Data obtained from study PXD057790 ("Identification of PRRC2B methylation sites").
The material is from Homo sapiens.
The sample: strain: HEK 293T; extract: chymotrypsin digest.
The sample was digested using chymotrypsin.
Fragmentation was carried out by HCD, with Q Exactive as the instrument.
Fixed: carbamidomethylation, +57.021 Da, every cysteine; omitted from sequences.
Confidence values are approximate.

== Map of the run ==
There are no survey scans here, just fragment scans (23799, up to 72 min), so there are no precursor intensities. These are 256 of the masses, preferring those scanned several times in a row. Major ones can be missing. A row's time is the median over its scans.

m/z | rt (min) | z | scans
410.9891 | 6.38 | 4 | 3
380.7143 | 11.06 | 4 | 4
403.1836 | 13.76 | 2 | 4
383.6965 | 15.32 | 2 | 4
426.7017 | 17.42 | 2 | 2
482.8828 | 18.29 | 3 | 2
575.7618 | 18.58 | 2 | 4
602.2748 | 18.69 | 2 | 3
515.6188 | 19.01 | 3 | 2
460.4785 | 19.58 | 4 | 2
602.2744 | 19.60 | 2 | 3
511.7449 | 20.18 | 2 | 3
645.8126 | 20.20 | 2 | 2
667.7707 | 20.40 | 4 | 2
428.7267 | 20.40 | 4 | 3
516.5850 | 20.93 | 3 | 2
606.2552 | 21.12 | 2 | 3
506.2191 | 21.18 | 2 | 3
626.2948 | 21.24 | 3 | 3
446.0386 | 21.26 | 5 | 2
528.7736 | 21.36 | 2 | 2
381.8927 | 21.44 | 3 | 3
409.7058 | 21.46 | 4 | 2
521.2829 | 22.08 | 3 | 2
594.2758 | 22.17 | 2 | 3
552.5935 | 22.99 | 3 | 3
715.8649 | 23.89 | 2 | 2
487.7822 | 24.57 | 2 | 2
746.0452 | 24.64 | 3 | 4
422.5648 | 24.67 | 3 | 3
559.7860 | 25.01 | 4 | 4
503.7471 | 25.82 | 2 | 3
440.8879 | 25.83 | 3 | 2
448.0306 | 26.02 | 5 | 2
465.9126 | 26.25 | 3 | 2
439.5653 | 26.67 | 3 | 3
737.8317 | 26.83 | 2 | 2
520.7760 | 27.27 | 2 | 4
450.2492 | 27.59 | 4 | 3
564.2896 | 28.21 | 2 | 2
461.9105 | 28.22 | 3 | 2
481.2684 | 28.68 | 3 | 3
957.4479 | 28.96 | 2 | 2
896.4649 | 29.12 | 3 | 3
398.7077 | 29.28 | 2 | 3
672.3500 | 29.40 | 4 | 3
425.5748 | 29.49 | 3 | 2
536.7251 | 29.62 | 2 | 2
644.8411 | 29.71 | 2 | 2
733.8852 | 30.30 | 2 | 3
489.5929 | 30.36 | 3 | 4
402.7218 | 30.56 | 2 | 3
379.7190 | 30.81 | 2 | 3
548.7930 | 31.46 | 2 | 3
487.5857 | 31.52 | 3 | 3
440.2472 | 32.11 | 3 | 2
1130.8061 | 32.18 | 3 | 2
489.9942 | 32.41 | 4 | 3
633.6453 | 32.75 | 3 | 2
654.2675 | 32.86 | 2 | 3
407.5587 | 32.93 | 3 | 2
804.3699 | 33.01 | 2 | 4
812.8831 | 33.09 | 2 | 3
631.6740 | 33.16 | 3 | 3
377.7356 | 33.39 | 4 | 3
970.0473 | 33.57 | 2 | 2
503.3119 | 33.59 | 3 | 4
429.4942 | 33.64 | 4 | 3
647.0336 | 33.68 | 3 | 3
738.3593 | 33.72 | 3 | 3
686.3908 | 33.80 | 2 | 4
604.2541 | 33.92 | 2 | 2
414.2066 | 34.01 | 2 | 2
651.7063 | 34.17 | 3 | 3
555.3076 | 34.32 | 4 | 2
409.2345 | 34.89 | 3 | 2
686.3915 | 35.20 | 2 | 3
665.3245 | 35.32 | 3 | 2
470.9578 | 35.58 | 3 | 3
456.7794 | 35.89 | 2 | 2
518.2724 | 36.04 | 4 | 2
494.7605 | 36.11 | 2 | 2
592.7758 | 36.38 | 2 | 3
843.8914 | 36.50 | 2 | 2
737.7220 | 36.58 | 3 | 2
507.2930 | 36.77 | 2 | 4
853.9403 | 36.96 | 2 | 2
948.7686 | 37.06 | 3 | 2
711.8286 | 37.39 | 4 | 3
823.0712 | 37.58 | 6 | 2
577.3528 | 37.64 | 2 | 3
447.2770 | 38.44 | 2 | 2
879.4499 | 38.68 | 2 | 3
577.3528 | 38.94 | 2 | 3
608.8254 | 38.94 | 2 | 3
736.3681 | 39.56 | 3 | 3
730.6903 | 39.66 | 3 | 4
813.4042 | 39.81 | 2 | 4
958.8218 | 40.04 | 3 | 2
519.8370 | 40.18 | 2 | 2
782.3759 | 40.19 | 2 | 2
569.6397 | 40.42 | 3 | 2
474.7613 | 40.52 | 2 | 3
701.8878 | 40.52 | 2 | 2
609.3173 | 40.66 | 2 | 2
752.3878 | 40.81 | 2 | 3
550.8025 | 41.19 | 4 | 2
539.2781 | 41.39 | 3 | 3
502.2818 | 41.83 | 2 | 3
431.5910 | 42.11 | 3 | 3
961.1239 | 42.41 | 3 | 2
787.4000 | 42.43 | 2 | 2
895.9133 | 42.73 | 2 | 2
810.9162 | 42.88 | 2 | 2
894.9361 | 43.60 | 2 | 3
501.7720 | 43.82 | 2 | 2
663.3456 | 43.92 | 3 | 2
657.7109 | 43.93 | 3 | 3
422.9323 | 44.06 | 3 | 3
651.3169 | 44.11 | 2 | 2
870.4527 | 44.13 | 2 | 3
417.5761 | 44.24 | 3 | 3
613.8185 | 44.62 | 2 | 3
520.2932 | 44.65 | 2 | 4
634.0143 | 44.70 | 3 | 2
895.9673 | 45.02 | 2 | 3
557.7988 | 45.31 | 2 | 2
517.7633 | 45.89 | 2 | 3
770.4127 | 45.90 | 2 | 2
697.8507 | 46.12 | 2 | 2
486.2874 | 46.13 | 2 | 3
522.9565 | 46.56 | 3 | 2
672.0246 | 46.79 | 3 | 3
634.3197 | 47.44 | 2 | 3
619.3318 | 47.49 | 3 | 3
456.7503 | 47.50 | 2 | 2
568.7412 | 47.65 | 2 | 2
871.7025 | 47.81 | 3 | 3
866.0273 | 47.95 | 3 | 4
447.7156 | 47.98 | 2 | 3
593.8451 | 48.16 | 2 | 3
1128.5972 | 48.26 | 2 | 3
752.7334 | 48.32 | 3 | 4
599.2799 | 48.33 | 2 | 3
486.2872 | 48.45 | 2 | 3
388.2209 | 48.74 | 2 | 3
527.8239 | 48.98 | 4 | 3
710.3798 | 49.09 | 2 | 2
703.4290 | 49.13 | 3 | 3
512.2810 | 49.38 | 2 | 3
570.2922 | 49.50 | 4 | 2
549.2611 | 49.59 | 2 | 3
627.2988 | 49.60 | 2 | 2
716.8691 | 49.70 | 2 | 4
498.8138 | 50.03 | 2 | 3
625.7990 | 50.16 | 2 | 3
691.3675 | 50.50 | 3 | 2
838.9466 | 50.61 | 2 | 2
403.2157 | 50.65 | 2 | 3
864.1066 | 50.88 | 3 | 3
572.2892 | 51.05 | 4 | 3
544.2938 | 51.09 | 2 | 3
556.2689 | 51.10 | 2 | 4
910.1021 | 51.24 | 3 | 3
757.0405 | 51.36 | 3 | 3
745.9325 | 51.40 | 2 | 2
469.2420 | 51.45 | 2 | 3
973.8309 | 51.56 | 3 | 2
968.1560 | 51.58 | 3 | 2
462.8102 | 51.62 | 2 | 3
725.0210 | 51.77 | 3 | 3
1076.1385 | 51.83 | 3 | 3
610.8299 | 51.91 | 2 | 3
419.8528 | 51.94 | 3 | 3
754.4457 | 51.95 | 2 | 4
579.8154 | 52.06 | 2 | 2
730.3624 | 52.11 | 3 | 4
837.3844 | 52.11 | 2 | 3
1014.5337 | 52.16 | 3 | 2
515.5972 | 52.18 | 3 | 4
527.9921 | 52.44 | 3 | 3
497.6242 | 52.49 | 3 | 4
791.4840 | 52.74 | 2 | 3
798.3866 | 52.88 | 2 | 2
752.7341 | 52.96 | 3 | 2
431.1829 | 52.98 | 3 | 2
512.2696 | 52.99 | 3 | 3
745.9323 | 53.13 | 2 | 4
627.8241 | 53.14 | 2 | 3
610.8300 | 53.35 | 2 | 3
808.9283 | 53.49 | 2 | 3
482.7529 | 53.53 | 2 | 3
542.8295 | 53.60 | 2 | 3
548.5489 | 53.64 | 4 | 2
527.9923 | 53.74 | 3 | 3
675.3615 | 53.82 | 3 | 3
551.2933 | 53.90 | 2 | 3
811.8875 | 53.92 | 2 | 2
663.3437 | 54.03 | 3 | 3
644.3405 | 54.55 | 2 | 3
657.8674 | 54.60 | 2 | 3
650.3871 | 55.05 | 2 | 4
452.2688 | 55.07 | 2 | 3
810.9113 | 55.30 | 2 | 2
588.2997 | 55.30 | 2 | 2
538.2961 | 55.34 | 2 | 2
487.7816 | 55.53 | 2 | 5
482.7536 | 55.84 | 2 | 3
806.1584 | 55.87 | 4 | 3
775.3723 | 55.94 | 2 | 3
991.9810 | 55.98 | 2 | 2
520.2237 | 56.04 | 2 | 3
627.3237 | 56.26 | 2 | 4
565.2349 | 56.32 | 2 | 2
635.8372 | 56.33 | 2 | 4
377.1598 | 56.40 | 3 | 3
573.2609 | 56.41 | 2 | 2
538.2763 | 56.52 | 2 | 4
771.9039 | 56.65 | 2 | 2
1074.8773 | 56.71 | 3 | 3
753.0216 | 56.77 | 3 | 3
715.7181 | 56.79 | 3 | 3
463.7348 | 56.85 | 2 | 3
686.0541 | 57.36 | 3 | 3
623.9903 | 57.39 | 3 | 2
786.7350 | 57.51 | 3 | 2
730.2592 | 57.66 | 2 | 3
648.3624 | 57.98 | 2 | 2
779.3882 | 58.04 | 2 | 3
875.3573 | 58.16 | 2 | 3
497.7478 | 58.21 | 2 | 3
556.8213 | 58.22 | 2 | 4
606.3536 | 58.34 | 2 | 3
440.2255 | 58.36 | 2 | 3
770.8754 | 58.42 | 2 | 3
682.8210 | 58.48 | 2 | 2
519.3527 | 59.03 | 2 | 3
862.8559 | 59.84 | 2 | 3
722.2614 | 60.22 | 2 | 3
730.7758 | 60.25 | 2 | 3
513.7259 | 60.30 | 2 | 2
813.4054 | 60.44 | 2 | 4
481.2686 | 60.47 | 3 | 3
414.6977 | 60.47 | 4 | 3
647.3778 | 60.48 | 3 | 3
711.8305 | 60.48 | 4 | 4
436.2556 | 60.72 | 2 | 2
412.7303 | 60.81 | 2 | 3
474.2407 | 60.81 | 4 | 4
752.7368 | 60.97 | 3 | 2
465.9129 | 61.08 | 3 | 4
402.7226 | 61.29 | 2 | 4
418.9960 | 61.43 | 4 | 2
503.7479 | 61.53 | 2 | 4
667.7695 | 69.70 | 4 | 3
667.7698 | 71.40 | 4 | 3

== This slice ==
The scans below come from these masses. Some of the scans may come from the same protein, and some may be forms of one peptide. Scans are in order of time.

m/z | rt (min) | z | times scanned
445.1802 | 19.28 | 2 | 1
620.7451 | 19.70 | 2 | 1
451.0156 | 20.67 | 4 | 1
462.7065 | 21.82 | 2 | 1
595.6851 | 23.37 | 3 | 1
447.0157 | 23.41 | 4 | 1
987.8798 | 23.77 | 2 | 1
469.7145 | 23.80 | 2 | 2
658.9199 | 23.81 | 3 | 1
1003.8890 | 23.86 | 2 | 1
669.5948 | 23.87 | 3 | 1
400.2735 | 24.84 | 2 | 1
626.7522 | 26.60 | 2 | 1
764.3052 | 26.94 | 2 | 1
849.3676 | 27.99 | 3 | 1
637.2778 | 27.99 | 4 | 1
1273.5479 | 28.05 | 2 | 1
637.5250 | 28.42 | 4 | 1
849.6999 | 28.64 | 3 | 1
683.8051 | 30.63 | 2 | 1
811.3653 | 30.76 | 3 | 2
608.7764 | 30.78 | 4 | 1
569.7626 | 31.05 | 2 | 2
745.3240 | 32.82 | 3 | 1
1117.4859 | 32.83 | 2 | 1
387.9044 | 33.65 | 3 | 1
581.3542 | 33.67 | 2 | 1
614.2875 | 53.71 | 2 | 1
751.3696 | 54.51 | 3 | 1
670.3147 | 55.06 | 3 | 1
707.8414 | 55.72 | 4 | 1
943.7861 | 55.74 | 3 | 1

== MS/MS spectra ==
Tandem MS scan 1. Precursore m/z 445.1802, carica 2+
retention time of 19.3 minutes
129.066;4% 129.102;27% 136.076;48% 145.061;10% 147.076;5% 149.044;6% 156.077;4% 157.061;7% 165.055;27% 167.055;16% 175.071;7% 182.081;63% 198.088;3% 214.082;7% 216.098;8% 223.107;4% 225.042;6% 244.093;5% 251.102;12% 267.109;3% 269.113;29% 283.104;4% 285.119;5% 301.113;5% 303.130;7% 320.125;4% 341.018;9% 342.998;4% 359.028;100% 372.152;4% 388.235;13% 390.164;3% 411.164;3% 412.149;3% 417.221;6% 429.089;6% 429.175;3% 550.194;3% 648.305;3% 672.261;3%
Explained peaks:
182.08: y1
269.11: y2
145.06: b2
251.10: y2-H2O
214.08: b3-H2O
301.11: b4-H2O
429.18: b5-H2O
285.12: SSQ-H2O internal
303.13: SSQ internal
390.16: SSSQ internal
136.08: imm Y
First choice: GSSSQSSSY [60%]; else GSSAGSSSSY [10%]
The evidence is split between these peptides.
From: RNA-binding protein FUS (FUS, P35637), if the peptide is right

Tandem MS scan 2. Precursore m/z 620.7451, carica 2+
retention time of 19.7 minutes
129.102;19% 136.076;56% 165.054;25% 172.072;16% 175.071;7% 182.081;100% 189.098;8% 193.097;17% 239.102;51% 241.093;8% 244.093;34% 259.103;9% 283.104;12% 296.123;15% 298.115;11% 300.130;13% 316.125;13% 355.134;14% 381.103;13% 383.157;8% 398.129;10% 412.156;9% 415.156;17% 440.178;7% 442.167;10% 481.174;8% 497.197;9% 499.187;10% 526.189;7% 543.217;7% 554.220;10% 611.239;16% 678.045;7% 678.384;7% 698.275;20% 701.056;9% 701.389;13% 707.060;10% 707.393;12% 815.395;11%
Explained peaks:
182.08: y1
239.10: y2
296.12: y3
383.16: y4
440.18: y5
497.20: y6
554.22: y7
611.24: y8
698.28: y9
172.07: b2
300.13: b3
415.16: b4
543.22: b5
283.10: b3-NH3
398.13: b4-NH3
526.19: b5-NH3
244.09: QD internal
259.10: SGGG internal
136.08: imm Y
First choice: GNQDQSGGGGSGGY [99%]
From: RNA-binding protein FUS (FUS, P35637)

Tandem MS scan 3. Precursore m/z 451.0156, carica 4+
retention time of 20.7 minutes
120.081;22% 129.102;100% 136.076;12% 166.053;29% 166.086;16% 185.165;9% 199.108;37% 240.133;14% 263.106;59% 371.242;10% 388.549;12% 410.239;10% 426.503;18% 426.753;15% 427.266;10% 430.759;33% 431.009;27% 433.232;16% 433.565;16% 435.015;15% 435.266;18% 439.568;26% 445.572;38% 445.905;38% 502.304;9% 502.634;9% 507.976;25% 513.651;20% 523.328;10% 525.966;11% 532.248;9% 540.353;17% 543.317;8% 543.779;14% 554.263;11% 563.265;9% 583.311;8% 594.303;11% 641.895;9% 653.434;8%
Explained peaks:
166.05: y1
263.11: y2
427.27: b4
540.35: b5
653.43: b6
513.65: b14(3+)
199.11: y2-CH4SO
240.13: b2-NH3
120.08: b2-H2O(2+)
410.24: b4-NH3
523.33: b5-NH3
435.02: prec-CH4SO(4+)
371.24: NKK internal
435.27: prec-CH4SO(4+) M+1
First choice: KQIGIIKTNKKTGQPM[Oxidation] [90%]
From: RNA-binding protein FUS (FUS, P35637)

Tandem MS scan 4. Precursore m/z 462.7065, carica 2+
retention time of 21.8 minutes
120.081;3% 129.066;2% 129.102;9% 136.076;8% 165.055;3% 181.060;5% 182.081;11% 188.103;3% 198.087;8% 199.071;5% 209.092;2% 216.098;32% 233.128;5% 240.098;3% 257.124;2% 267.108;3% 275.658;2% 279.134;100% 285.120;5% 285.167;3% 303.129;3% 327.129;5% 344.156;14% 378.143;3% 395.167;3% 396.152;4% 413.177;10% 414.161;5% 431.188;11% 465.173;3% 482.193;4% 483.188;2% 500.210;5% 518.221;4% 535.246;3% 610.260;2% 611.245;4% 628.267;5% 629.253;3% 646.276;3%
Explained peaks:
182.08: y1
279.13: y2
216.10: b2
344.16: b3
431.19: b4
518.22: b5
646.28: b6
198.09: b2-H2O
199.07: b2-NH3
327.13: b3-NH3
413.18: b4-H2O
414.16: b4-NH3
500.21: b5-H2O
628.27: b6-H2O
629.25: b6-NH3
188.10: a2
257.12: QQ internal
285.12: QSS-H2O internal
303.13: QSS internal
136.08: imm Y
First choice: SQQSSQPY [99%]
From: RNA-binding protein FUS (FUS, P35637)

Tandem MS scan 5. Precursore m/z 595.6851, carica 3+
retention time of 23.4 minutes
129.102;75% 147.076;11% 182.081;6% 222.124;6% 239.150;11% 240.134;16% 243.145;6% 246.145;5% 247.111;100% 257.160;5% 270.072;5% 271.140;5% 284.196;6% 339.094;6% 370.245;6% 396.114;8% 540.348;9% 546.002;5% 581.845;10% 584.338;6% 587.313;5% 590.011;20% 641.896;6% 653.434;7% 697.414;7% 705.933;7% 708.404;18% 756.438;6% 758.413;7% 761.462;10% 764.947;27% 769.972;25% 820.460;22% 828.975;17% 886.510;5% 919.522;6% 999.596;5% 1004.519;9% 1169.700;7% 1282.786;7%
Against scan 3, the neutral mass is about 16.00 Da lighter. Shared peaks include scan 3's b5 and b6. Moved by the same mass: scan 3's y2 to 247.11.
Explained peaks:
247.11: y2
1004.52: y9
708.40: y13(2+)
764.95: y14(2+)
828.98: y15(2+)
257.16: b2
370.25: b3
540.35: b5
653.43: b6
769.97: b14(2+)
756.44: y14-NH3(2+)
820.46: y15-NH3(2+)
239.15: b2-H2O
240.13: b2-NH3
761.46: b14-NH3(2+)
590.01: prec-NH3(3+)
243.15: NK internal
284.20: IGI internal
First choice: KQIGIIKTNKKTGQPM [99%]
From: RNA-binding protein FUS (FUS, P35637)

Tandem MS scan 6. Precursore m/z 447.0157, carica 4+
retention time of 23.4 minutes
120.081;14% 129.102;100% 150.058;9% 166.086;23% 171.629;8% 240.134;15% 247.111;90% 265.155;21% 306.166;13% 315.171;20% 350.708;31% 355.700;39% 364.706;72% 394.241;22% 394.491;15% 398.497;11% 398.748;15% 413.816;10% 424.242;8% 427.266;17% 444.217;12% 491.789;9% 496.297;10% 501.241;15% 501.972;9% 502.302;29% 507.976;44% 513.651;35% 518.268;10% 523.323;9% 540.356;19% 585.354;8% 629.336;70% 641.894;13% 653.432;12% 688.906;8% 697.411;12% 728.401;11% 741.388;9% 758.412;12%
The same neutral mass as scan 5, in a different charge state and at about the same time. The peaks in common include scan 5's b5, b6 and y2.
Explained peaks:
150.06: y1
247.11: y2
427.27: b4
540.36: b5
653.43: b6
513.65: b14(3+)
240.13: b2-NH3
120.08: b2-H2O(2+)
523.32: b5-NH3
First choice: KQIGIIKTNKKTGQPM [90%]
From: RNA-binding protein FUS (FUS, P35637)

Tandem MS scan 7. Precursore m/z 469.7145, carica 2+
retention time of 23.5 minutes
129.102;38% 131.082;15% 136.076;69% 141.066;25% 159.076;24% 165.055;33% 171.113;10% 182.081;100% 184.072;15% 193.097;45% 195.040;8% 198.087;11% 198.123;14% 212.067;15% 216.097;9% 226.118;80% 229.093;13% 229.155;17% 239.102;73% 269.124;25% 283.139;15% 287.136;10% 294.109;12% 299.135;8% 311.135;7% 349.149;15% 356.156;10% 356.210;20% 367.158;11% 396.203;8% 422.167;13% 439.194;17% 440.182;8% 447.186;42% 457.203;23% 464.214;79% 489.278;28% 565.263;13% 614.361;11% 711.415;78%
Explained peaks:
182.08: y1
239.10: y2
367.16: y3
464.21: y4
565.26: y5
159.08: b2
287.14: b3
349.15: y3-H2O
447.19: y4-NH3
141.07: b2-H2O
269.12: b3-H2O
356.16: b4-H2O
457.20: b5-H2O
131.08: a2
198.09: QS-H2O internal
198.12: PQ-CO internal
216.10: QS internal
226.12: PQ internal
283.14: PQG internal
136.08: imm Y
First choice: GTQSTPQGY [99%]
From: RNA-binding protein FUS (FUS, P35637)

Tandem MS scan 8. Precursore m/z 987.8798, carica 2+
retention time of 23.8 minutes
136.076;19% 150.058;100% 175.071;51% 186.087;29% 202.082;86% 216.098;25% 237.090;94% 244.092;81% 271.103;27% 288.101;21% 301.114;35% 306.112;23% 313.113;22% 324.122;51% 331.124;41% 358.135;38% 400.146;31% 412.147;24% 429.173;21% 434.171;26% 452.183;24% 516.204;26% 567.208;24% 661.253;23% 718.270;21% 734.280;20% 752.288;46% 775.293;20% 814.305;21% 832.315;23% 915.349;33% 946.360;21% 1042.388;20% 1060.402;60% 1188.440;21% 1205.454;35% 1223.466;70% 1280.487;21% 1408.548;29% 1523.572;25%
Explained peaks:
150.06: y1
237.09: y2
324.12: y3
452.18: y4
567.21: y5
752.29: y7
915.35: y8
202.08: b2
661.25: b9
718.27: b10
775.29: b11
832.32: b12
946.36: b14
1060.40: b15
1223.47: b16
1280.49: b17
1408.55: b18
1523.57: b19
306.11: y3-H2O
434.17: y4-H2O
734.28: y7-H2O
271.10: b3-H2O
358.14: b4-H2O
814.31: b12-H2O
1042.39: b15-H2O
1205.45: b16-H2O
175.07: SS internal
186.09: GQ internal
216.10: QS internal
244.09: QD internal
301.11: GQD internal
313.11: DQS-H2O internal
331.12: DQS internal
429.17: GQDQ internal
136.08: imm Y
First choice: NSSSGGGGGGGGGGNYGQDQSSM [98%]
From: RNA-binding protein FUS (FUS, P35637)

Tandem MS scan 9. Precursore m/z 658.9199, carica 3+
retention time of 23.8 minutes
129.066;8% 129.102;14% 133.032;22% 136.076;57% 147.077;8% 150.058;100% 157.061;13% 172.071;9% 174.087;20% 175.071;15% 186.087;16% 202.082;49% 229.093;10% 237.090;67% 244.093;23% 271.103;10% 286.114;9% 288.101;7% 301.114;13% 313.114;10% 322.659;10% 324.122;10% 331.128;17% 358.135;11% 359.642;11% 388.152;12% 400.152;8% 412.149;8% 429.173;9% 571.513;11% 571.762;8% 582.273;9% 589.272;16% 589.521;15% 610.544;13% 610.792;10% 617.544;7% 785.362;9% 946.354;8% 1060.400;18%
Same neutral mass as scan 8, in a different charge state and at about the same time. Recurring here: that scan's b2, b14, b15, y1, y2 and y3.
Explained peaks:
150.06: y1
237.09: y2
324.12: y3
202.08: b2
946.35: b14
1060.40: b15
271.10: b3-H2O
358.14: b4-H2O
174.09: a2
147.08: SS-CO internal
157.06: SS-H2O internal
172.07: GN internal
175.07: SS internal
186.09: GQ internal
229.09: GGN internal
244.09: QD internal
286.11: GGGN internal
301.11: GQD internal
429.17: GQDQ internal
136.08: imm Y
First choice: NSSSGGGGGGGGGGNYGQDQSSM [90%]
From: RNA-binding protein FUS (FUS, P35637)

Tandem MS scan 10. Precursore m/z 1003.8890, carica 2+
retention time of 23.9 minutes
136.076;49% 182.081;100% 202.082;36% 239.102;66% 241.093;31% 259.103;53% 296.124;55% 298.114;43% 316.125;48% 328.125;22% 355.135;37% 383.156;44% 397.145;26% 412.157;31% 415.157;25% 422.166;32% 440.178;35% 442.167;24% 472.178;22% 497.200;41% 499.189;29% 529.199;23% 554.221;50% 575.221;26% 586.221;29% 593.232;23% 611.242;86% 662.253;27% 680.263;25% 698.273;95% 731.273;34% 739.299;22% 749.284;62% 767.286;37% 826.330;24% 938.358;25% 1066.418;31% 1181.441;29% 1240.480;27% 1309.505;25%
Compared with scan 2, the neutral mass is about 766.29 Da heavier. The peaks in common include scan 2's y2, y3, y4, y5, y6, y7, y8 and y9. Shifted by that mass: scan 2's b2 to 938.36 (b12 here), b3 to 1066.42 (b13 here), b4 to 1181.44 (b14 here), b5 to 1309.51 (b15 here).
Explained peaks:
182.08: y1
239.10: y2
296.12: y3
383.16: y4
440.18: y5
497.20: y6
554.22: y7
611.24: y8
698.27: y9
826.33: y10
1240.48: y14
938.36: b12
1066.42: b13
1181.44: b14
1309.51: b15
422.17: y5-H2O
593.23: y8-H2O
680.26: y9-H2O
328.13: b5-H2O
415.16: b6-H2O
472.18: b7-H2O
529.20: b8-H2O
586.22: b9-H2O
749.28: b10-H2O
202.08: SGG internal
259.10: SGGG internal
136.08: imm Y
First choice: SSGGGSGGGYGNQDQSGGGGSGGY [99%]
From: RNA-binding protein FUS (FUS, P35637)

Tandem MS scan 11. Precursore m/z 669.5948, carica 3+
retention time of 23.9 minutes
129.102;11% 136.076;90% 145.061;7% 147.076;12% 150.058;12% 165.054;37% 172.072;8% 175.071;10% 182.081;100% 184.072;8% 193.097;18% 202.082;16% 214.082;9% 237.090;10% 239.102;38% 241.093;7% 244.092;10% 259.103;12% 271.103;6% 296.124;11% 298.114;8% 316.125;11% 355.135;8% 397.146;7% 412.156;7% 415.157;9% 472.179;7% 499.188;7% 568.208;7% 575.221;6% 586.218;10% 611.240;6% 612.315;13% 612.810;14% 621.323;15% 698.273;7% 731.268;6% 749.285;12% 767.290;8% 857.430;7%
Same neutral mass as scan 10, in a different charge state and at about the same time. Shared peaks include scan 10's y1, y2, y3, y8 and y9.
Explained peaks:
182.08: y1
239.10: y2
296.12: y3
611.24: y8
698.27: y9
175.07: b2
767.29: b10
214.08: b3-H2O
271.10: b4-H2O
415.16: b6-H2O
472.18: b7-H2O
586.22: b9-H2O
749.29: b10-H2O
147.08: a2
145.06: SG internal
172.07: GN internal
184.07: SGG-H2O internal
202.08: SGG internal
244.09: QD internal
259.10: SGGG internal
136.08: imm Y
First choice: SSGGGSGGGYGNQDQSGGGGSGGY [90%]
From: RNA-binding protein FUS (FUS, P35637)

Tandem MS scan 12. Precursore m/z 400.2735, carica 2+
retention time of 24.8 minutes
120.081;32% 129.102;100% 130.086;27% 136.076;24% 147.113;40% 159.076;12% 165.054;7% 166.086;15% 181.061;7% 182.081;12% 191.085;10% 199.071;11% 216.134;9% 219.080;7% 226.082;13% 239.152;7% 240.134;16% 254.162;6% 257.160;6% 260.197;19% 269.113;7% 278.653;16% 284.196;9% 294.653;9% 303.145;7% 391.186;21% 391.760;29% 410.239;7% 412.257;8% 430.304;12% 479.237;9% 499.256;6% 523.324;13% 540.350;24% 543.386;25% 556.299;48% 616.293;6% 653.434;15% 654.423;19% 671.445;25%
Against scan 5, this peptide measures about 985.50 Da lighter. Shared peaks include that scan's b2, b5 and b6.
Explained peaks:
147.11: y1
260.20: y2
430.30: y4
543.39: y5
671.45: y6
257.16: b2
540.35: b5
653.43: b6
129.10: y1-H2O
130.09: y1-NH3
654.42: y6-NH3
239.15: b2-H2O
240.13: b2-NH3
410.24: b4-NH3
523.32: b5-NH3
391.76: prec-NH3(2+)
284.20: IGI internal
412.26: QIGI internal
First choice: KQIGIIK [99%]
From: RNA-binding protein FUS (FUS, P35637) (or a close relative)

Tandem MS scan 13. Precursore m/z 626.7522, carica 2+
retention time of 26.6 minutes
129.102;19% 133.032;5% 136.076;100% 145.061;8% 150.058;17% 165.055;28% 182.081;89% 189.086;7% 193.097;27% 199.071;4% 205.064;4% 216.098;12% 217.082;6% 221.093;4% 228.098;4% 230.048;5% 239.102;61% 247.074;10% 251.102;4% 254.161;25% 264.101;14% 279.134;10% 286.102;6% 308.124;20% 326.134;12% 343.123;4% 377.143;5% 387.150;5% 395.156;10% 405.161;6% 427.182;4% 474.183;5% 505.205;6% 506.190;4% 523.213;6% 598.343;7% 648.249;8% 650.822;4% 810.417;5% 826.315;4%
Explained peaks:
182.08: y1
239.10: y2
326.13: y3
427.18: y4
145.06: b2
308.12: b3
395.16: b4
523.21: b5
826.32: b8
221.09: y2-H2O
377.14: b4-H2O
505.21: b5-H2O
506.19: b5-NH3
189.09: ST internal
199.07: TD-H2O internal
216.10: SQ internal
217.08: TD internal
251.10: YS internal
405.16: STDT internal
136.08: imm Y
First choice: SGYSQSTDTSGY [99%]
From: RNA-binding protein FUS (FUS, P35637)

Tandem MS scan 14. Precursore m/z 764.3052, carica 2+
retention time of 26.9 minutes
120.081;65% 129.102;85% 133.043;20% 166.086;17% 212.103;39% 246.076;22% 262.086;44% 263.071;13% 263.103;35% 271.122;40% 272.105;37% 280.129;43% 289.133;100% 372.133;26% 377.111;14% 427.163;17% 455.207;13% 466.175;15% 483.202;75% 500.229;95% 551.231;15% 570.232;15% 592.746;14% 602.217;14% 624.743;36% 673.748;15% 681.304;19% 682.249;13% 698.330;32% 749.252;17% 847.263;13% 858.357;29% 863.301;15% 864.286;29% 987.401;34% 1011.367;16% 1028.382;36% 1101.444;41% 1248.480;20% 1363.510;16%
Explained peaks:
166.09: y1
280.13: y2
427.16: y3
1028.38: y8
289.13: b2
500.23: b4
698.33: b6
858.36: b7
987.40: b8
1101.44: b9
551.23: b9(2+)
1248.48: b10
624.74: b10(2+)
263.10: y2-NH3
271.12: b2-H2O
272.11: b2-NH3
483.20: b4-NH3
681.30: b6-NH3
212.10: PN internal
262.09: TC internal
372.13: CPN internal
570.23: PNPTC internal
120.08: imm F
133.04: imm C(cam)
First choice: KCPNPTCENM[Oxidation]NF [99%]
From: RNA-binding protein FUS (FUS, P35637)

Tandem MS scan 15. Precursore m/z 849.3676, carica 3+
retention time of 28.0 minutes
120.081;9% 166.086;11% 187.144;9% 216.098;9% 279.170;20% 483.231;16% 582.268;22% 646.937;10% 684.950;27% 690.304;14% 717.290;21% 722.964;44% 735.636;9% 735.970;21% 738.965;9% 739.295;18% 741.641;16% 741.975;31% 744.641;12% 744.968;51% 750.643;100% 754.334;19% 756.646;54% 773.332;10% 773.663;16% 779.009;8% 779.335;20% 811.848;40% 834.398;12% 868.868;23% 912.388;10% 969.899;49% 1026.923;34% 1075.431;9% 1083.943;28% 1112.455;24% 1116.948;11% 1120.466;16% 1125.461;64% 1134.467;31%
Explained peaks:
166.09: y1
279.17: y2
483.23: b5
582.27: b11(2+)
690.30: b13(2+)
754.33: b14(2+)
811.85: b15(2+)
868.87: b16(2+)
912.39: b17(2+)
969.90: b18(2+)
1026.92: b19(2+)
1083.94: b20(2+)
1134.47: b21(2+)
1075.43: b20-NH3(2+)
1125.46: b21-H2O(2+)
216.10: NT internal
120.08: imm F
First choice: GGPRDQGSRHDSEQDNSDNNTIF [99%]
From: RNA-binding protein FUS (FUS, P35637)

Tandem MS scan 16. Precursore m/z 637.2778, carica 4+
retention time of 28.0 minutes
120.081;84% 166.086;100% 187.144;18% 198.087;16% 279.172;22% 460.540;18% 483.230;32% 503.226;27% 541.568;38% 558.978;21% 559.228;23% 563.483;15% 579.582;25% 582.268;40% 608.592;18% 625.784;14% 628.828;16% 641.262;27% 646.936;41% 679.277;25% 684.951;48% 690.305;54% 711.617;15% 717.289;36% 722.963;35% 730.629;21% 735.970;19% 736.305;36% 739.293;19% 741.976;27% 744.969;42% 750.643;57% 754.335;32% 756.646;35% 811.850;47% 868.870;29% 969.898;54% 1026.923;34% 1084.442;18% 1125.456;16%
The same neutral mass as scan 15, in a different charge state and at about the same time. Shared peaks include scan 15's b13(2+), b14(2+), b15(2+), b16(2+), b18(2+), b19(2+), y1 and y2.
Explained peaks:
166.09: y1
279.17: y2
483.23: b5
582.27: b11(2+)
625.78: b12(2+)
690.31: b13(2+)
460.54: b13(3+)
754.34: b14(2+)
503.23: b14(3+)
811.85: b15(2+)
541.57: b15(3+)
868.87: b16(2+)
579.58: b16(3+)
608.59: b17(3+)
969.90: b18(2+)
646.94: b18(3+)
1026.92: b19(2+)
684.95: b19(3+)
722.96: b20(3+)
756.65: b21(3+)
1125.46: b21-H2O(2+)
120.08: imm F
First choice: GGPRDQGSRHDSEQDNSDNNTIF [99%]
From: RNA-binding protein FUS (FUS, P35637)

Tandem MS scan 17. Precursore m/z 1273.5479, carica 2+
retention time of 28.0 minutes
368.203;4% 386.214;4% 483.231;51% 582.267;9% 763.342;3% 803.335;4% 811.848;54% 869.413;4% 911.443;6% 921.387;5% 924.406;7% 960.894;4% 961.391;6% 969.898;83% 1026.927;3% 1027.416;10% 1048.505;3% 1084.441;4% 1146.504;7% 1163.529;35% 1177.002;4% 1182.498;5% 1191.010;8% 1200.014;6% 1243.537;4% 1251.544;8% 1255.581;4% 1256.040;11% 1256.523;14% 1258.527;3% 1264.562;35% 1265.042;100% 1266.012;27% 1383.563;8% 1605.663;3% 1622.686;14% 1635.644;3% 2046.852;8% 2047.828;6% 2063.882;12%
Same neutral mass as scan 15, at another charge and at about the same time. Shared peaks include that scan's b5, b11(2+), b15(2+), b18(2+) and b19(2+).
Explained peaks:
924.41: y8
1383.56: y12
1635.64: y14
368.20: b4
483.23: b5
911.44: b9
1048.51: b10
1163.53: b11
582.27: b11(2+)
1622.69: b15
811.85: b15(2+)
969.90: b18(2+)
1026.93: b19(2+)
1191.01: b22(2+)
2046.85: y18-NH3
1146.50: b11-NH3
1605.66: b15-NH3
803.34: b15-NH3(2+)
960.89: b18-H2O(2+)
961.39: b18-NH3(2+)
1182.50: b22-NH3(2+)
1265.04: prec-NH3(2+)
First choice: GGPRDQGSRHDSEQDNSDNNTIF [90%]
From: RNA-binding protein FUS (FUS, P35637)

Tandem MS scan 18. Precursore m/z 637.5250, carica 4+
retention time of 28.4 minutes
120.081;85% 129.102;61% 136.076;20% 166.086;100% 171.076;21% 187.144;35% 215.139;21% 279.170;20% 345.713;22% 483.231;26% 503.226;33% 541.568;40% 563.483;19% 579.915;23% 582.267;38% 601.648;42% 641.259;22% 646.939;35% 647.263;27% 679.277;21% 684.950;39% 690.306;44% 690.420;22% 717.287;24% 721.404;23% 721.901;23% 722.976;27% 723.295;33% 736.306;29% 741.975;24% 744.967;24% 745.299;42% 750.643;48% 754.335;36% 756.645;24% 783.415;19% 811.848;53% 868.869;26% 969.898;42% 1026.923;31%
Against scan 16, the neutral mass is about 0.99 Da heavier. Recurring here: that scan's b15(3+), b16(2+), b18(2+), b18(3+), b19(2+), b19(3+), y1 and y2. Shifted by that mass, divided by the ion's charge: that scan's b20(3+) to 723.30.
Explained peaks:
166.09: y1
279.17: y2
483.23: b5
582.27: b11(2+)
690.31: b13(2+)
754.34: b14(2+)
503.23: b14(3+)
811.85: b15(2+)
541.57: b15(3+)
868.87: b16(2+)
969.90: b18(2+)
646.94: b18(3+)
1026.92: b19(2+)
684.95: b19(3+)
723.30: b20(3+)
187.14: TI-CO internal
215.14: TI internal
120.08: imm F
First choice: GGPRDQGSRHDSEQDNSDNN[Deamidated]TIF [65%]; else GGPRDQGSRHDSEQDNSDN[Deamidated]NTIF [10%]; else GGPRDQGSRHDSEQDNSDNNTIF via the M+1 peak [10%]
The 1 Da shift has two readings: isotope or deamidation.
From: RNA-binding protein FUS (FUS, P35637)

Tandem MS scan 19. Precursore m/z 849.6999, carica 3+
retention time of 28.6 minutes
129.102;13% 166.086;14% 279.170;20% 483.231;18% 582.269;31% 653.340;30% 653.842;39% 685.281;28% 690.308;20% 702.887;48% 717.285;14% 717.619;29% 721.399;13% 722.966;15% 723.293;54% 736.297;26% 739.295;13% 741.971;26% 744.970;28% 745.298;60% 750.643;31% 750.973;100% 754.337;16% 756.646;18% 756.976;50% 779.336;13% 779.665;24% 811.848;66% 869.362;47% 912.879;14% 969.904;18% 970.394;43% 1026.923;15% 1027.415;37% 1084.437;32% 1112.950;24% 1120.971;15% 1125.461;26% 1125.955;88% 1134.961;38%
Relative to scan 16, this peptide measures about 1.00 Da heavier. The peaks in common include scan 16's b5, b11(2+), b13(2+), b14(2+), b15(2+), y1 and y2. Moved by the same mass, divided by the ion's charge: scan 16's b16(2+) to 869.36, b18(2+) to 970.39, b19(2+) to 1027.42.
Explained peaks:
166.09: y1
279.17: y2
779.34: y20(3+)
483.23: b5
582.27: b11(2+)
690.31: b13(2+)
754.34: b14(2+)
811.85: b15(2+)
869.36: b16(2+)
912.88: b17(2+)
970.39: b18(2+)
1027.42: b19(2+)
1084.44: b20(2+)
1134.96: b21(2+)
1125.96: b21-H2O(2+)
779.67: y20(3+) M+1
First choice: GGPRDQGSRHDSEQDN[Deamidated]SDNNTIF [98%]
From: RNA-binding protein FUS (FUS, P35637)

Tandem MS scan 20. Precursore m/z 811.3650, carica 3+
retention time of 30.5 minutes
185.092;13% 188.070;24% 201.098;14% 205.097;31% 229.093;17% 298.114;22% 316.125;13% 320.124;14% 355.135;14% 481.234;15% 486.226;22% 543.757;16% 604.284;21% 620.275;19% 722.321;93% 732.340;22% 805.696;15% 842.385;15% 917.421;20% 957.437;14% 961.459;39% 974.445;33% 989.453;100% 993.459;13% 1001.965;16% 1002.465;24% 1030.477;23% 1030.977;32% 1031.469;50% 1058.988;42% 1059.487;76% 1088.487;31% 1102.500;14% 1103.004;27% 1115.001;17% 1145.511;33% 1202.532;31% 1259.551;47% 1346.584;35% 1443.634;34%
Explained peaks:
205.10: y1
320.12: y2
604.28: y5
732.34: y6
917.42: y8
974.45: y9
1031.47: y10
1088.49: y11
1145.51: y12
1202.53: y13
1259.55: y14
1346.58: y15
1443.63: y16
722.32: y16(2+)
1001.97: y22(2+)
1030.48: y23(2+)
1058.99: y24(2+)
1102.50: y25(2+)
229.09: b4
316.13: b5
842.39: b12
989.45: b13
543.76: b14(2+)
993.46: y22-NH3(2+)
298.11: b5-H2O
355.14: b6-H2O
486.23: b13-H2O(2+)
201.10: a4
961.46: a13
805.70: prec-NH3(3+)
185.09: PS internal
1002.47: y22(2+) M+1
1030.98: y23(2+) M+1
1059.49: y24(2+) M+1
1103.00: y25(2+) M+1
First choice: GGGGSGGGGR[Dimethyl]GGFPSGGGGGGGQQRAGDW [85%]
From: RNA-binding protein FUS (FUS, P35637)

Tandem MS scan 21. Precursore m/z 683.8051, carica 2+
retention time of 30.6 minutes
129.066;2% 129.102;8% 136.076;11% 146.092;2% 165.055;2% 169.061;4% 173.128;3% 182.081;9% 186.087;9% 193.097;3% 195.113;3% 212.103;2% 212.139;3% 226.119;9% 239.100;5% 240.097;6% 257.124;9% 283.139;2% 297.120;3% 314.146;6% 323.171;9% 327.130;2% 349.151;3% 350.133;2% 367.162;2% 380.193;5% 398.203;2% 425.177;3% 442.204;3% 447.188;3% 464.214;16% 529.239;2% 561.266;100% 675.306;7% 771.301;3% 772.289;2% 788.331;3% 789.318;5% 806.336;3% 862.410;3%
Explained peaks:
182.08: y1
239.10: y2
367.16: y3
464.21: y4
561.27: y5
675.31: y6
186.09: b2
314.15: b3
442.20: b4
529.24: b5
806.34: b7
349.15: y3-H2O
350.13: y3-NH3
447.19: y4-NH3
169.06: b2-NH3
297.12: b3-NH3
425.18: b4-NH3
788.33: b7-H2O
789.32: b7-NH3
195.11: PP internal
212.10: NP internal
226.12: PQ internal
257.12: QQ internal
283.14: PQG internal
323.17: PPQ internal
380.19: PPQG internal
136.08: imm Y
First choice: GQQQSYNPPQGY [99%]
From: RNA-binding protein FUS (FUS, P35637)

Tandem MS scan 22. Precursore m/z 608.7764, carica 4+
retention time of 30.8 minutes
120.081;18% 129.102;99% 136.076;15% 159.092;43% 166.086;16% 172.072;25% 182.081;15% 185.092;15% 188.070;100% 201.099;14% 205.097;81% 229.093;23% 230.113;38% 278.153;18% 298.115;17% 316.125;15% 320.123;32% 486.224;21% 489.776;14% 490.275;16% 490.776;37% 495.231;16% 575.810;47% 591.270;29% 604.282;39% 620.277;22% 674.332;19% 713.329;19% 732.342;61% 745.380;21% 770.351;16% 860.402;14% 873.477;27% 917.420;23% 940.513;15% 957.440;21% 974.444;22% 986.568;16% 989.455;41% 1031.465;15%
Explained peaks:
205.10: y1
320.12: y2
604.28: y5
732.34: y6
860.40: y7
917.42: y8
974.44: y9
1031.47: y10
172.07: b3
229.09: b4
316.13: b5
989.46: b13
495.23: b13(2+)
298.12: b5-H2O
486.22: b13-H2O(2+)
201.10: a4
185.09: PS internal
120.08: imm F
159.09: imm W
First choice: GGGGSGGGGR[Dimethyl]GGFPSGGGGGGGQQRAGDW [35%]
From: RNA-binding protein FUS (FUS, P35637), if the peptide is right

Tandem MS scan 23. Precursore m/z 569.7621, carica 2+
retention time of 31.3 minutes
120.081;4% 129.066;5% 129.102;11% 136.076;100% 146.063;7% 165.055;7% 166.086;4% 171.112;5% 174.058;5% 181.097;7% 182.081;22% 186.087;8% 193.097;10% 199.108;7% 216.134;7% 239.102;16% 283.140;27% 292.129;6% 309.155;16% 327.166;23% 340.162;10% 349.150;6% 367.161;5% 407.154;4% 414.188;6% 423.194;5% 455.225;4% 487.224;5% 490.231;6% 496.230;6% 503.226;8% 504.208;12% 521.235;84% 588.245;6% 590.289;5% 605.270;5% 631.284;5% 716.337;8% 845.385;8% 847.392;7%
Explained peaks:
182.08: y1
239.10: y2
367.16: y3
521.24: y5
847.39: y8
129.07: b2
292.13: b3
490.23: b5
349.15: y3-H2O
407.15: y4-NH3
504.21: y5-NH3
171.11: PT-CO internal
181.10: PT-H2O internal
186.09: GQ internal
199.11: PT internal
283.14: QPG internal
309.16: PTQ-H2O internal
327.17: PTQ internal
340.16: PGQG internal
136.08: imm Y
First choice: GAYPTQPGQGY [99%]
From: RNA-binding protein FUS (FUS, P35637)

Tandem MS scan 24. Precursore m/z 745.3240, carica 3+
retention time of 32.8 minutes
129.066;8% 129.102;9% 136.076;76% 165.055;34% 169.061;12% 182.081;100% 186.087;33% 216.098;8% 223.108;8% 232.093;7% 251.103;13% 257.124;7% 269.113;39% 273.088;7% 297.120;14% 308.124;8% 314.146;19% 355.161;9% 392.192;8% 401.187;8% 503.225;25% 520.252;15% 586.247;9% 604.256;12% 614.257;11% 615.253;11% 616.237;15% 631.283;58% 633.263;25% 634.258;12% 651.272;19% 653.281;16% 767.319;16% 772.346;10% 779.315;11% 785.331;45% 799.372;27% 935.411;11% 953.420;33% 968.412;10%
Explained peaks:
182.08: y1
269.11: y2
785.33: y8
953.42: y10
186.09: b2
314.15: b3
651.27: b6
968.41: b9
251.10: y2-H2O
308.12: y3-H2O
767.32: y8-H2O
935.41: y10-H2O
169.06: b2-NH3
297.12: b3-NH3
633.26: b6-H2O
216.10: QS internal
232.09: SGS internal
257.12: QQ internal
503.23: PGYGQ internal
631.28: PGYGQQ internal
136.08: imm Y
First choice: GQQSSYPGYGQQPAPSSTSGSY [90%]
From: RNA-binding protein FUS (FUS, P35637)

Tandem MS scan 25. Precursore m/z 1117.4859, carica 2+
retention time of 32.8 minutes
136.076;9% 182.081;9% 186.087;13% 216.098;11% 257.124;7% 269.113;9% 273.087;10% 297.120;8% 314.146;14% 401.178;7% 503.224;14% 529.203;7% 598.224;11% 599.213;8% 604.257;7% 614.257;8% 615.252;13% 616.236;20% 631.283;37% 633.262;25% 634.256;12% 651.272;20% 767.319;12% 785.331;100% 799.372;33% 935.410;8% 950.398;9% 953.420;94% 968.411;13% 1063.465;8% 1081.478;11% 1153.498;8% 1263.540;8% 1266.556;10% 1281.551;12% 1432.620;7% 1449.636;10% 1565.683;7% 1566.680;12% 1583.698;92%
Same neutral mass as scan 24, in a different charge state and at about the same time. Recurring here: that scan's b2, b3, b6, b9, y1, y2, y8 and y10.
Explained peaks:
182.08: y1
269.11: y2
785.33: y8
953.42: y10
1081.48: y11
1266.56: y13
1583.70: y16
186.09: b2
314.15: b3
401.18: b4
651.27: b6
968.41: b9
1153.50: b11
1281.55: b12
1449.64: b14
767.32: y8-H2O
935.41: y10-H2O
1063.47: y11-H2O
1565.68: y16-H2O
1566.68: y16-NH3
297.12: b3-NH3
633.26: b6-H2O
950.40: b9-H2O
1263.54: b12-H2O
1432.62: b14-NH3
216.10: QS internal
257.12: QQ internal
503.22: PGYGQ internal
631.28: PGYGQQ internal
136.08: imm Y
First choice: GQQSSYPGYGQQPAPSSTSGSY [90%]
From: RNA-binding protein FUS (FUS, P35637)

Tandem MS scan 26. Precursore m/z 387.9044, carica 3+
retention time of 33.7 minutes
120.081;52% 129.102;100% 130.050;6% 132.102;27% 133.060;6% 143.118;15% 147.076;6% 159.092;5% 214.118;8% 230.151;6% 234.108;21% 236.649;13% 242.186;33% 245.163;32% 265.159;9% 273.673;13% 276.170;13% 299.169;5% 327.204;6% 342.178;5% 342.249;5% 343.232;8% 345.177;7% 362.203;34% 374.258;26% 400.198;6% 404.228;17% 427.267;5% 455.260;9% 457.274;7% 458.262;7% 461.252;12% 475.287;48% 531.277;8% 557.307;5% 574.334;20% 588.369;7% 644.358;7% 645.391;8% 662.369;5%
Explained peaks:
133.06: y1
234.11: y2
362.20: y3
475.29: y4
588.37: y5
645.39: y6
276.17: b2
404.23: b3
574.33: b5
345.18: y3-NH3
457.27: y4-H2O
458.26: y4-NH3
557.31: b5-NH3
299.17: QIG internal
343.23: IKT internal
427.27: KQIG internal
120.08: imm F
First choice: FKQIGIIKTN [99%]
From: RNA-binding protein FUS (FUS, P35637) (or a close relative)

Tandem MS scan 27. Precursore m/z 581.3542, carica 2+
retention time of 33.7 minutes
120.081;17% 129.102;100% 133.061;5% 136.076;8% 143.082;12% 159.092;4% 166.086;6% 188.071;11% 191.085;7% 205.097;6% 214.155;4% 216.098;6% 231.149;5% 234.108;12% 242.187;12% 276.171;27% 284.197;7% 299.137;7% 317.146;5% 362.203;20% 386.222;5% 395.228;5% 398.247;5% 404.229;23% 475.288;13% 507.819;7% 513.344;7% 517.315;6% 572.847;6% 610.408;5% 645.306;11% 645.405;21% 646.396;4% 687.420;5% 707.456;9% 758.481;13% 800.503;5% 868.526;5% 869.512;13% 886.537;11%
Same neutral mass as scan 26, in a different charge state and at about the same time. Shared peaks include that scan's b2, b3, y1, y2, y3 and y4.
Explained peaks:
133.06: y1
234.11: y2
362.20: y3
475.29: y4
758.48: y7
886.54: y8
507.82: y9(2+)
276.17: b2
404.23: b3
517.32: b4
687.42: b6
800.50: b7
216.10: y2-H2O
868.53: y8-H2O
869.51: y8-NH3
386.22: b3-H2O
242.19: IK internal
284.20: IGI internal
120.08: imm F
First choice: FKQIGIIKTN [99%]
From: RNA-binding protein FUS (FUS, P35637) (or a close relative)

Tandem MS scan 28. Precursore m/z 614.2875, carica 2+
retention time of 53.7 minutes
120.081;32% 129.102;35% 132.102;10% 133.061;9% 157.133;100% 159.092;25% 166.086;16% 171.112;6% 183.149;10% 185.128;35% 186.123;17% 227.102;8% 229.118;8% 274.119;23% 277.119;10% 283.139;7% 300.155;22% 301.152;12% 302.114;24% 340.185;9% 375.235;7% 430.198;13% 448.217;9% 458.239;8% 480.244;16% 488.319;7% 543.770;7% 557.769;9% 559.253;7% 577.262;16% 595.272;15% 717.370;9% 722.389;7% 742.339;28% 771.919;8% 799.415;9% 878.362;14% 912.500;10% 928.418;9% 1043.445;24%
Explained peaks:
166.09: y1
480.24: y4
595.27: y5
742.34: y6
928.42: y7
1043.45: y8
185.13: b2
300.16: b3
277.12: y2-H2O
577.26: y5-H2O
157.13: a2
186.12: GK internal
229.12: ID internal
274.12: DW-CO internal
301.15: DGK internal
302.11: DW internal
448.22: FDGK internal
120.08: imm F
159.09: imm W
First choice: AIDWFDGKEF [99%]
From: RNA-binding protein FUS (FUS, P35637) (or a close relative)

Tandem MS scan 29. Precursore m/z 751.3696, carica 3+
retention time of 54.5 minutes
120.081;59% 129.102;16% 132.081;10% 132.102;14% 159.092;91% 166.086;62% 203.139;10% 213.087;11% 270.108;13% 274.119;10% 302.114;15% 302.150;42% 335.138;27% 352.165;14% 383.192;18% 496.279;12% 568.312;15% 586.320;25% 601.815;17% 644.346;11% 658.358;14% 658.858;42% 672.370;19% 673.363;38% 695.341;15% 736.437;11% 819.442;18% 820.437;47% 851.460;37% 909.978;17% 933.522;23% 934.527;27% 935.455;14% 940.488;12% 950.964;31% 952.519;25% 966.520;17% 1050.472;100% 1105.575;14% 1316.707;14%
Explained peaks:
166.09: y1
352.17: y2
1105.58: y10
601.82: y11(2+)
586.32: b6
673.36: b7
935.46: b9
1050.47: b10
950.96: b19(2+)
568.31: b6-H2O
213.09: DP internal
274.12: DW-CO internal
302.11: DW internal
120.08: imm F
159.09: imm W
First choice: KGEATVSFDDPPSAKAAIDWF [90%]
From: RNA-binding protein FUS (FUS, P35637) (or a close relative)

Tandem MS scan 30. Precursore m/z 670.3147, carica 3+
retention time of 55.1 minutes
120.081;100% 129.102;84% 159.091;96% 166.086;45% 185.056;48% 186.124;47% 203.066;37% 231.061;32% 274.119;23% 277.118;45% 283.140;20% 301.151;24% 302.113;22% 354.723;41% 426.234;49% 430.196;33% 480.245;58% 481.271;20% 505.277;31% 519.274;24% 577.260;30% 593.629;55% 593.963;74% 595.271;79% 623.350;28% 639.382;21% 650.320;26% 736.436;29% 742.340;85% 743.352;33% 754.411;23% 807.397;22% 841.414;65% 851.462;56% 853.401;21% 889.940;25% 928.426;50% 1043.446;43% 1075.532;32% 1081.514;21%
Relative to scan 28, the neutral mass is about 781.36 Da heavier. The peaks in common include that scan's y1, y4, y5, y6, y7 and y8. Shifted by that mass: that scan's b3 to 1081.51 (b11 here).
Explained peaks:
166.09: y1
480.25: y4
595.27: y5
742.34: y6
928.43: y7
1043.45: y8
841.41: y15(2+)
889.94: y16(2+)
593.63: y16(3+)
231.06: b2
853.40: b9
1081.51: b11
277.12: y2-H2O
577.26: y5-H2O
203.07: a2
186.12: GK internal
274.12: DW-CO internal
301.15: DGK internal
302.11: DW internal
430.20: DGKE internal
120.08: imm F
159.09: imm W
593.96: y16(3+) M+1
First choice: DDPPSAKAAIDWFDGKEF [99%]
From: RNA-binding protein FUS (FUS, P35637) (or a close relative)

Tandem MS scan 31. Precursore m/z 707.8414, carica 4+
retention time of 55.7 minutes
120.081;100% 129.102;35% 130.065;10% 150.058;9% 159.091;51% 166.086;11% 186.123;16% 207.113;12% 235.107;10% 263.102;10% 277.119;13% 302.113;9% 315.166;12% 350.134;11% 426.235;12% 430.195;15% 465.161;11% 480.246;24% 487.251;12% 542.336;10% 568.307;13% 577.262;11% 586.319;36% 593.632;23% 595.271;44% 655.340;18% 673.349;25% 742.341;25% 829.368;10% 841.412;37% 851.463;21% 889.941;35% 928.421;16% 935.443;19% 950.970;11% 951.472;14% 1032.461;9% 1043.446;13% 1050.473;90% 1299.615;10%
Against scan 29, this peptide measures about 576.25 Da heavier. Shared peaks include that scan's b6, b7, b9, b10, b19(2+) and y1. Shifted by that mass, divided by the ion's charge: that scan's y2 to 928.42 (y7 here), y11(2+) to 889.94 (y16(2+) here).
Explained peaks:
166.09: y1
480.25: y4
595.27: y5
742.34: y6
928.42: y7
1043.45: y8
841.41: y15(2+)
889.94: y16(2+)
593.63: y16(3+)
186.12: b2
315.17: b3
487.25: b5
586.32: b6
673.35: b7
935.44: b9
1050.47: b10
950.97: b19(2+)
277.12: y2-H2O
577.26: y5-H2O
568.31: b6-H2O
655.34: b7-H2O
1032.46: b10-H2O
207.11: SF-CO internal
235.11: SF internal
263.10: FD internal
302.11: DW internal
350.13: SFD internal
430.20: DGKE internal
465.16: SFDD internal
120.08: imm F
159.09: imm W
951.47: b19(2+) M+1
First choice: KGEATVSFDDPPSAKAAIDWFDGKEF [99%]
From: RNA-binding protein FUS (FUS, P35637) (or a close relative)

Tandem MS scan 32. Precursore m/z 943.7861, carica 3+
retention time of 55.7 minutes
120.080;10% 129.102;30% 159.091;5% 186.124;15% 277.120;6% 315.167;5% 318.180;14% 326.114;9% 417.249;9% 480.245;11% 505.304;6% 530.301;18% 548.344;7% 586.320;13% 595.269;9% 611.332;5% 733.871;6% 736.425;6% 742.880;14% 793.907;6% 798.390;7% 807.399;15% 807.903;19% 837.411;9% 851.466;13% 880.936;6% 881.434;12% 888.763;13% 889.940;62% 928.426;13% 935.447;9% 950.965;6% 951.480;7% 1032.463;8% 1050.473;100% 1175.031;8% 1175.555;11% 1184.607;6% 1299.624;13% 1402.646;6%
Explained peaks:
480.25: y4
595.27: y5
928.43: y7
889.94: y16(2+)
186.12: b2
315.17: b3
586.32: b6
935.45: b9
1050.47: b10
1402.65: b14
950.97: b19(2+)
277.12: y2-H2O
880.94: y16-H2O(2+)
881.43: y16-NH3(2+)
1032.46: b10-H2O
120.08: imm F
159.09: imm W
First choice: KGEATVSFDDPPSAKAAIDWFDGKEF via the M+1 peak [90%]
From: RNA-binding protein FUS (FUS, P35637) (or a close relative)

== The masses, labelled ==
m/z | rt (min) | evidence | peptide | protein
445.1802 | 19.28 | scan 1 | GSSSQSSSY (uncertain) | FUS, if the peptide is right
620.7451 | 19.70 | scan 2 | GNQDQSGGGGSGGY | FUS
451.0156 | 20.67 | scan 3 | KQIGIIKTNKKTGQPM[Oxidation] | FUS
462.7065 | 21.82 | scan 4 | SQQSSQPY | FUS
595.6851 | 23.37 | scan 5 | KQIGIIKTNKKTGQPM | FUS
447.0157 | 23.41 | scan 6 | KQIGIIKTNKKTGQPM | FUS
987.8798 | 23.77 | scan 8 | NSSSGGGGGGGGGGNYGQDQSSM | FUS
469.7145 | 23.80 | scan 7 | GTQSTPQGY | FUS
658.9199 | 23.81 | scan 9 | NSSSGGGGGGGGGGNYGQDQSSM | FUS
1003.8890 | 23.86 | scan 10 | SSGGGSGGGYGNQDQSGGGGSGGY | FUS
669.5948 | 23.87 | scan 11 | SSGGGSGGGYGNQDQSGGGGSGGY | FUS
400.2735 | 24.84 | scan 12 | KQIGIIK | FUS (or a close relative)
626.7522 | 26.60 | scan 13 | SGYSQSTDTSGY | FUS
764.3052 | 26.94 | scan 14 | KCPNPTCENM[Oxidation]NF | FUS
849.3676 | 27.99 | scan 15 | GGPRDQGSRHDSEQDNSDNNTIF | FUS
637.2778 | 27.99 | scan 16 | GGPRDQGSRHDSEQDNSDNNTIF | FUS
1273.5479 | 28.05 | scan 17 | GGPRDQGSRHDSEQDNSDNNTIF | FUS
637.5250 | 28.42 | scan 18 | GGPRDQGSRHDSEQDNSDNN[Deamidated]TIF (uncertain) | FUS
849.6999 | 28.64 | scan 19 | GGPRDQGSRHDSEQDN[Deamidated]SDNNTIF | FUS
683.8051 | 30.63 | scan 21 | GQQQSYNPPQGY | FUS
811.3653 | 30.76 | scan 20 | GGGGSGGGGR[Dimethyl]GGFPSGGGGGGGQQRAGDW | FUS
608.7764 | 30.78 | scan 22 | GGGGSGGGGR[Dimethyl]GGFPSGGGGGGGQQRAGDW (only a guess) | FUS, if the peptide is right
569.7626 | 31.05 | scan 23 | GAYPTQPGQGY | FUS
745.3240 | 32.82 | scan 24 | GQQSSYPGYGQQPAPSSTSGSY | FUS
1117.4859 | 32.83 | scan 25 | GQQSSYPGYGQQPAPSSTSGSY | FUS
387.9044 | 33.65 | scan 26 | FKQIGIIKTN | FUS (or a close relative)
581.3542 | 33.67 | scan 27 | FKQIGIIKTN | FUS (or a close relative)
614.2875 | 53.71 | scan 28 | AIDWFDGKEF | FUS (or a close relative)
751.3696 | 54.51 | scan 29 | KGEATVSFDDPPSAKAAIDWF | FUS (or a close relative)
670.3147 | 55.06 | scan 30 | DDPPSAKAAIDWFDGKEF | FUS (or a close relative)
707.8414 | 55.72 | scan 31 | KGEATVSFDDPPSAKAAIDWFDGKEF | FUS (or a close relative)
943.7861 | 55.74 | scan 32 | KGEATVSFDDPPSAKAAIDWFDGKEF via the M+1 peak | FUS (or a close relative)

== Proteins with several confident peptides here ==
- Scans 2, 3, 4, 5, 6, 7, 8, 9, 10, 11, 12, 13, 14, 15, 16, 17, 18, 19, 20, 21, 23, 24, 25, 26, 27, 28, 29, 30, 31 and 32: 19 peptides of RNA-binding protein FUS (FUS, P35637). These scans cover residues 15-33, 39-50, 67-75, 92-113, 144-155, 162-208, 266-288, 305-321, 334-359 and 398-438 of its 526 residues. 6 of the peptides could also come from a close relative. Scans 1 and 22 may belong here too.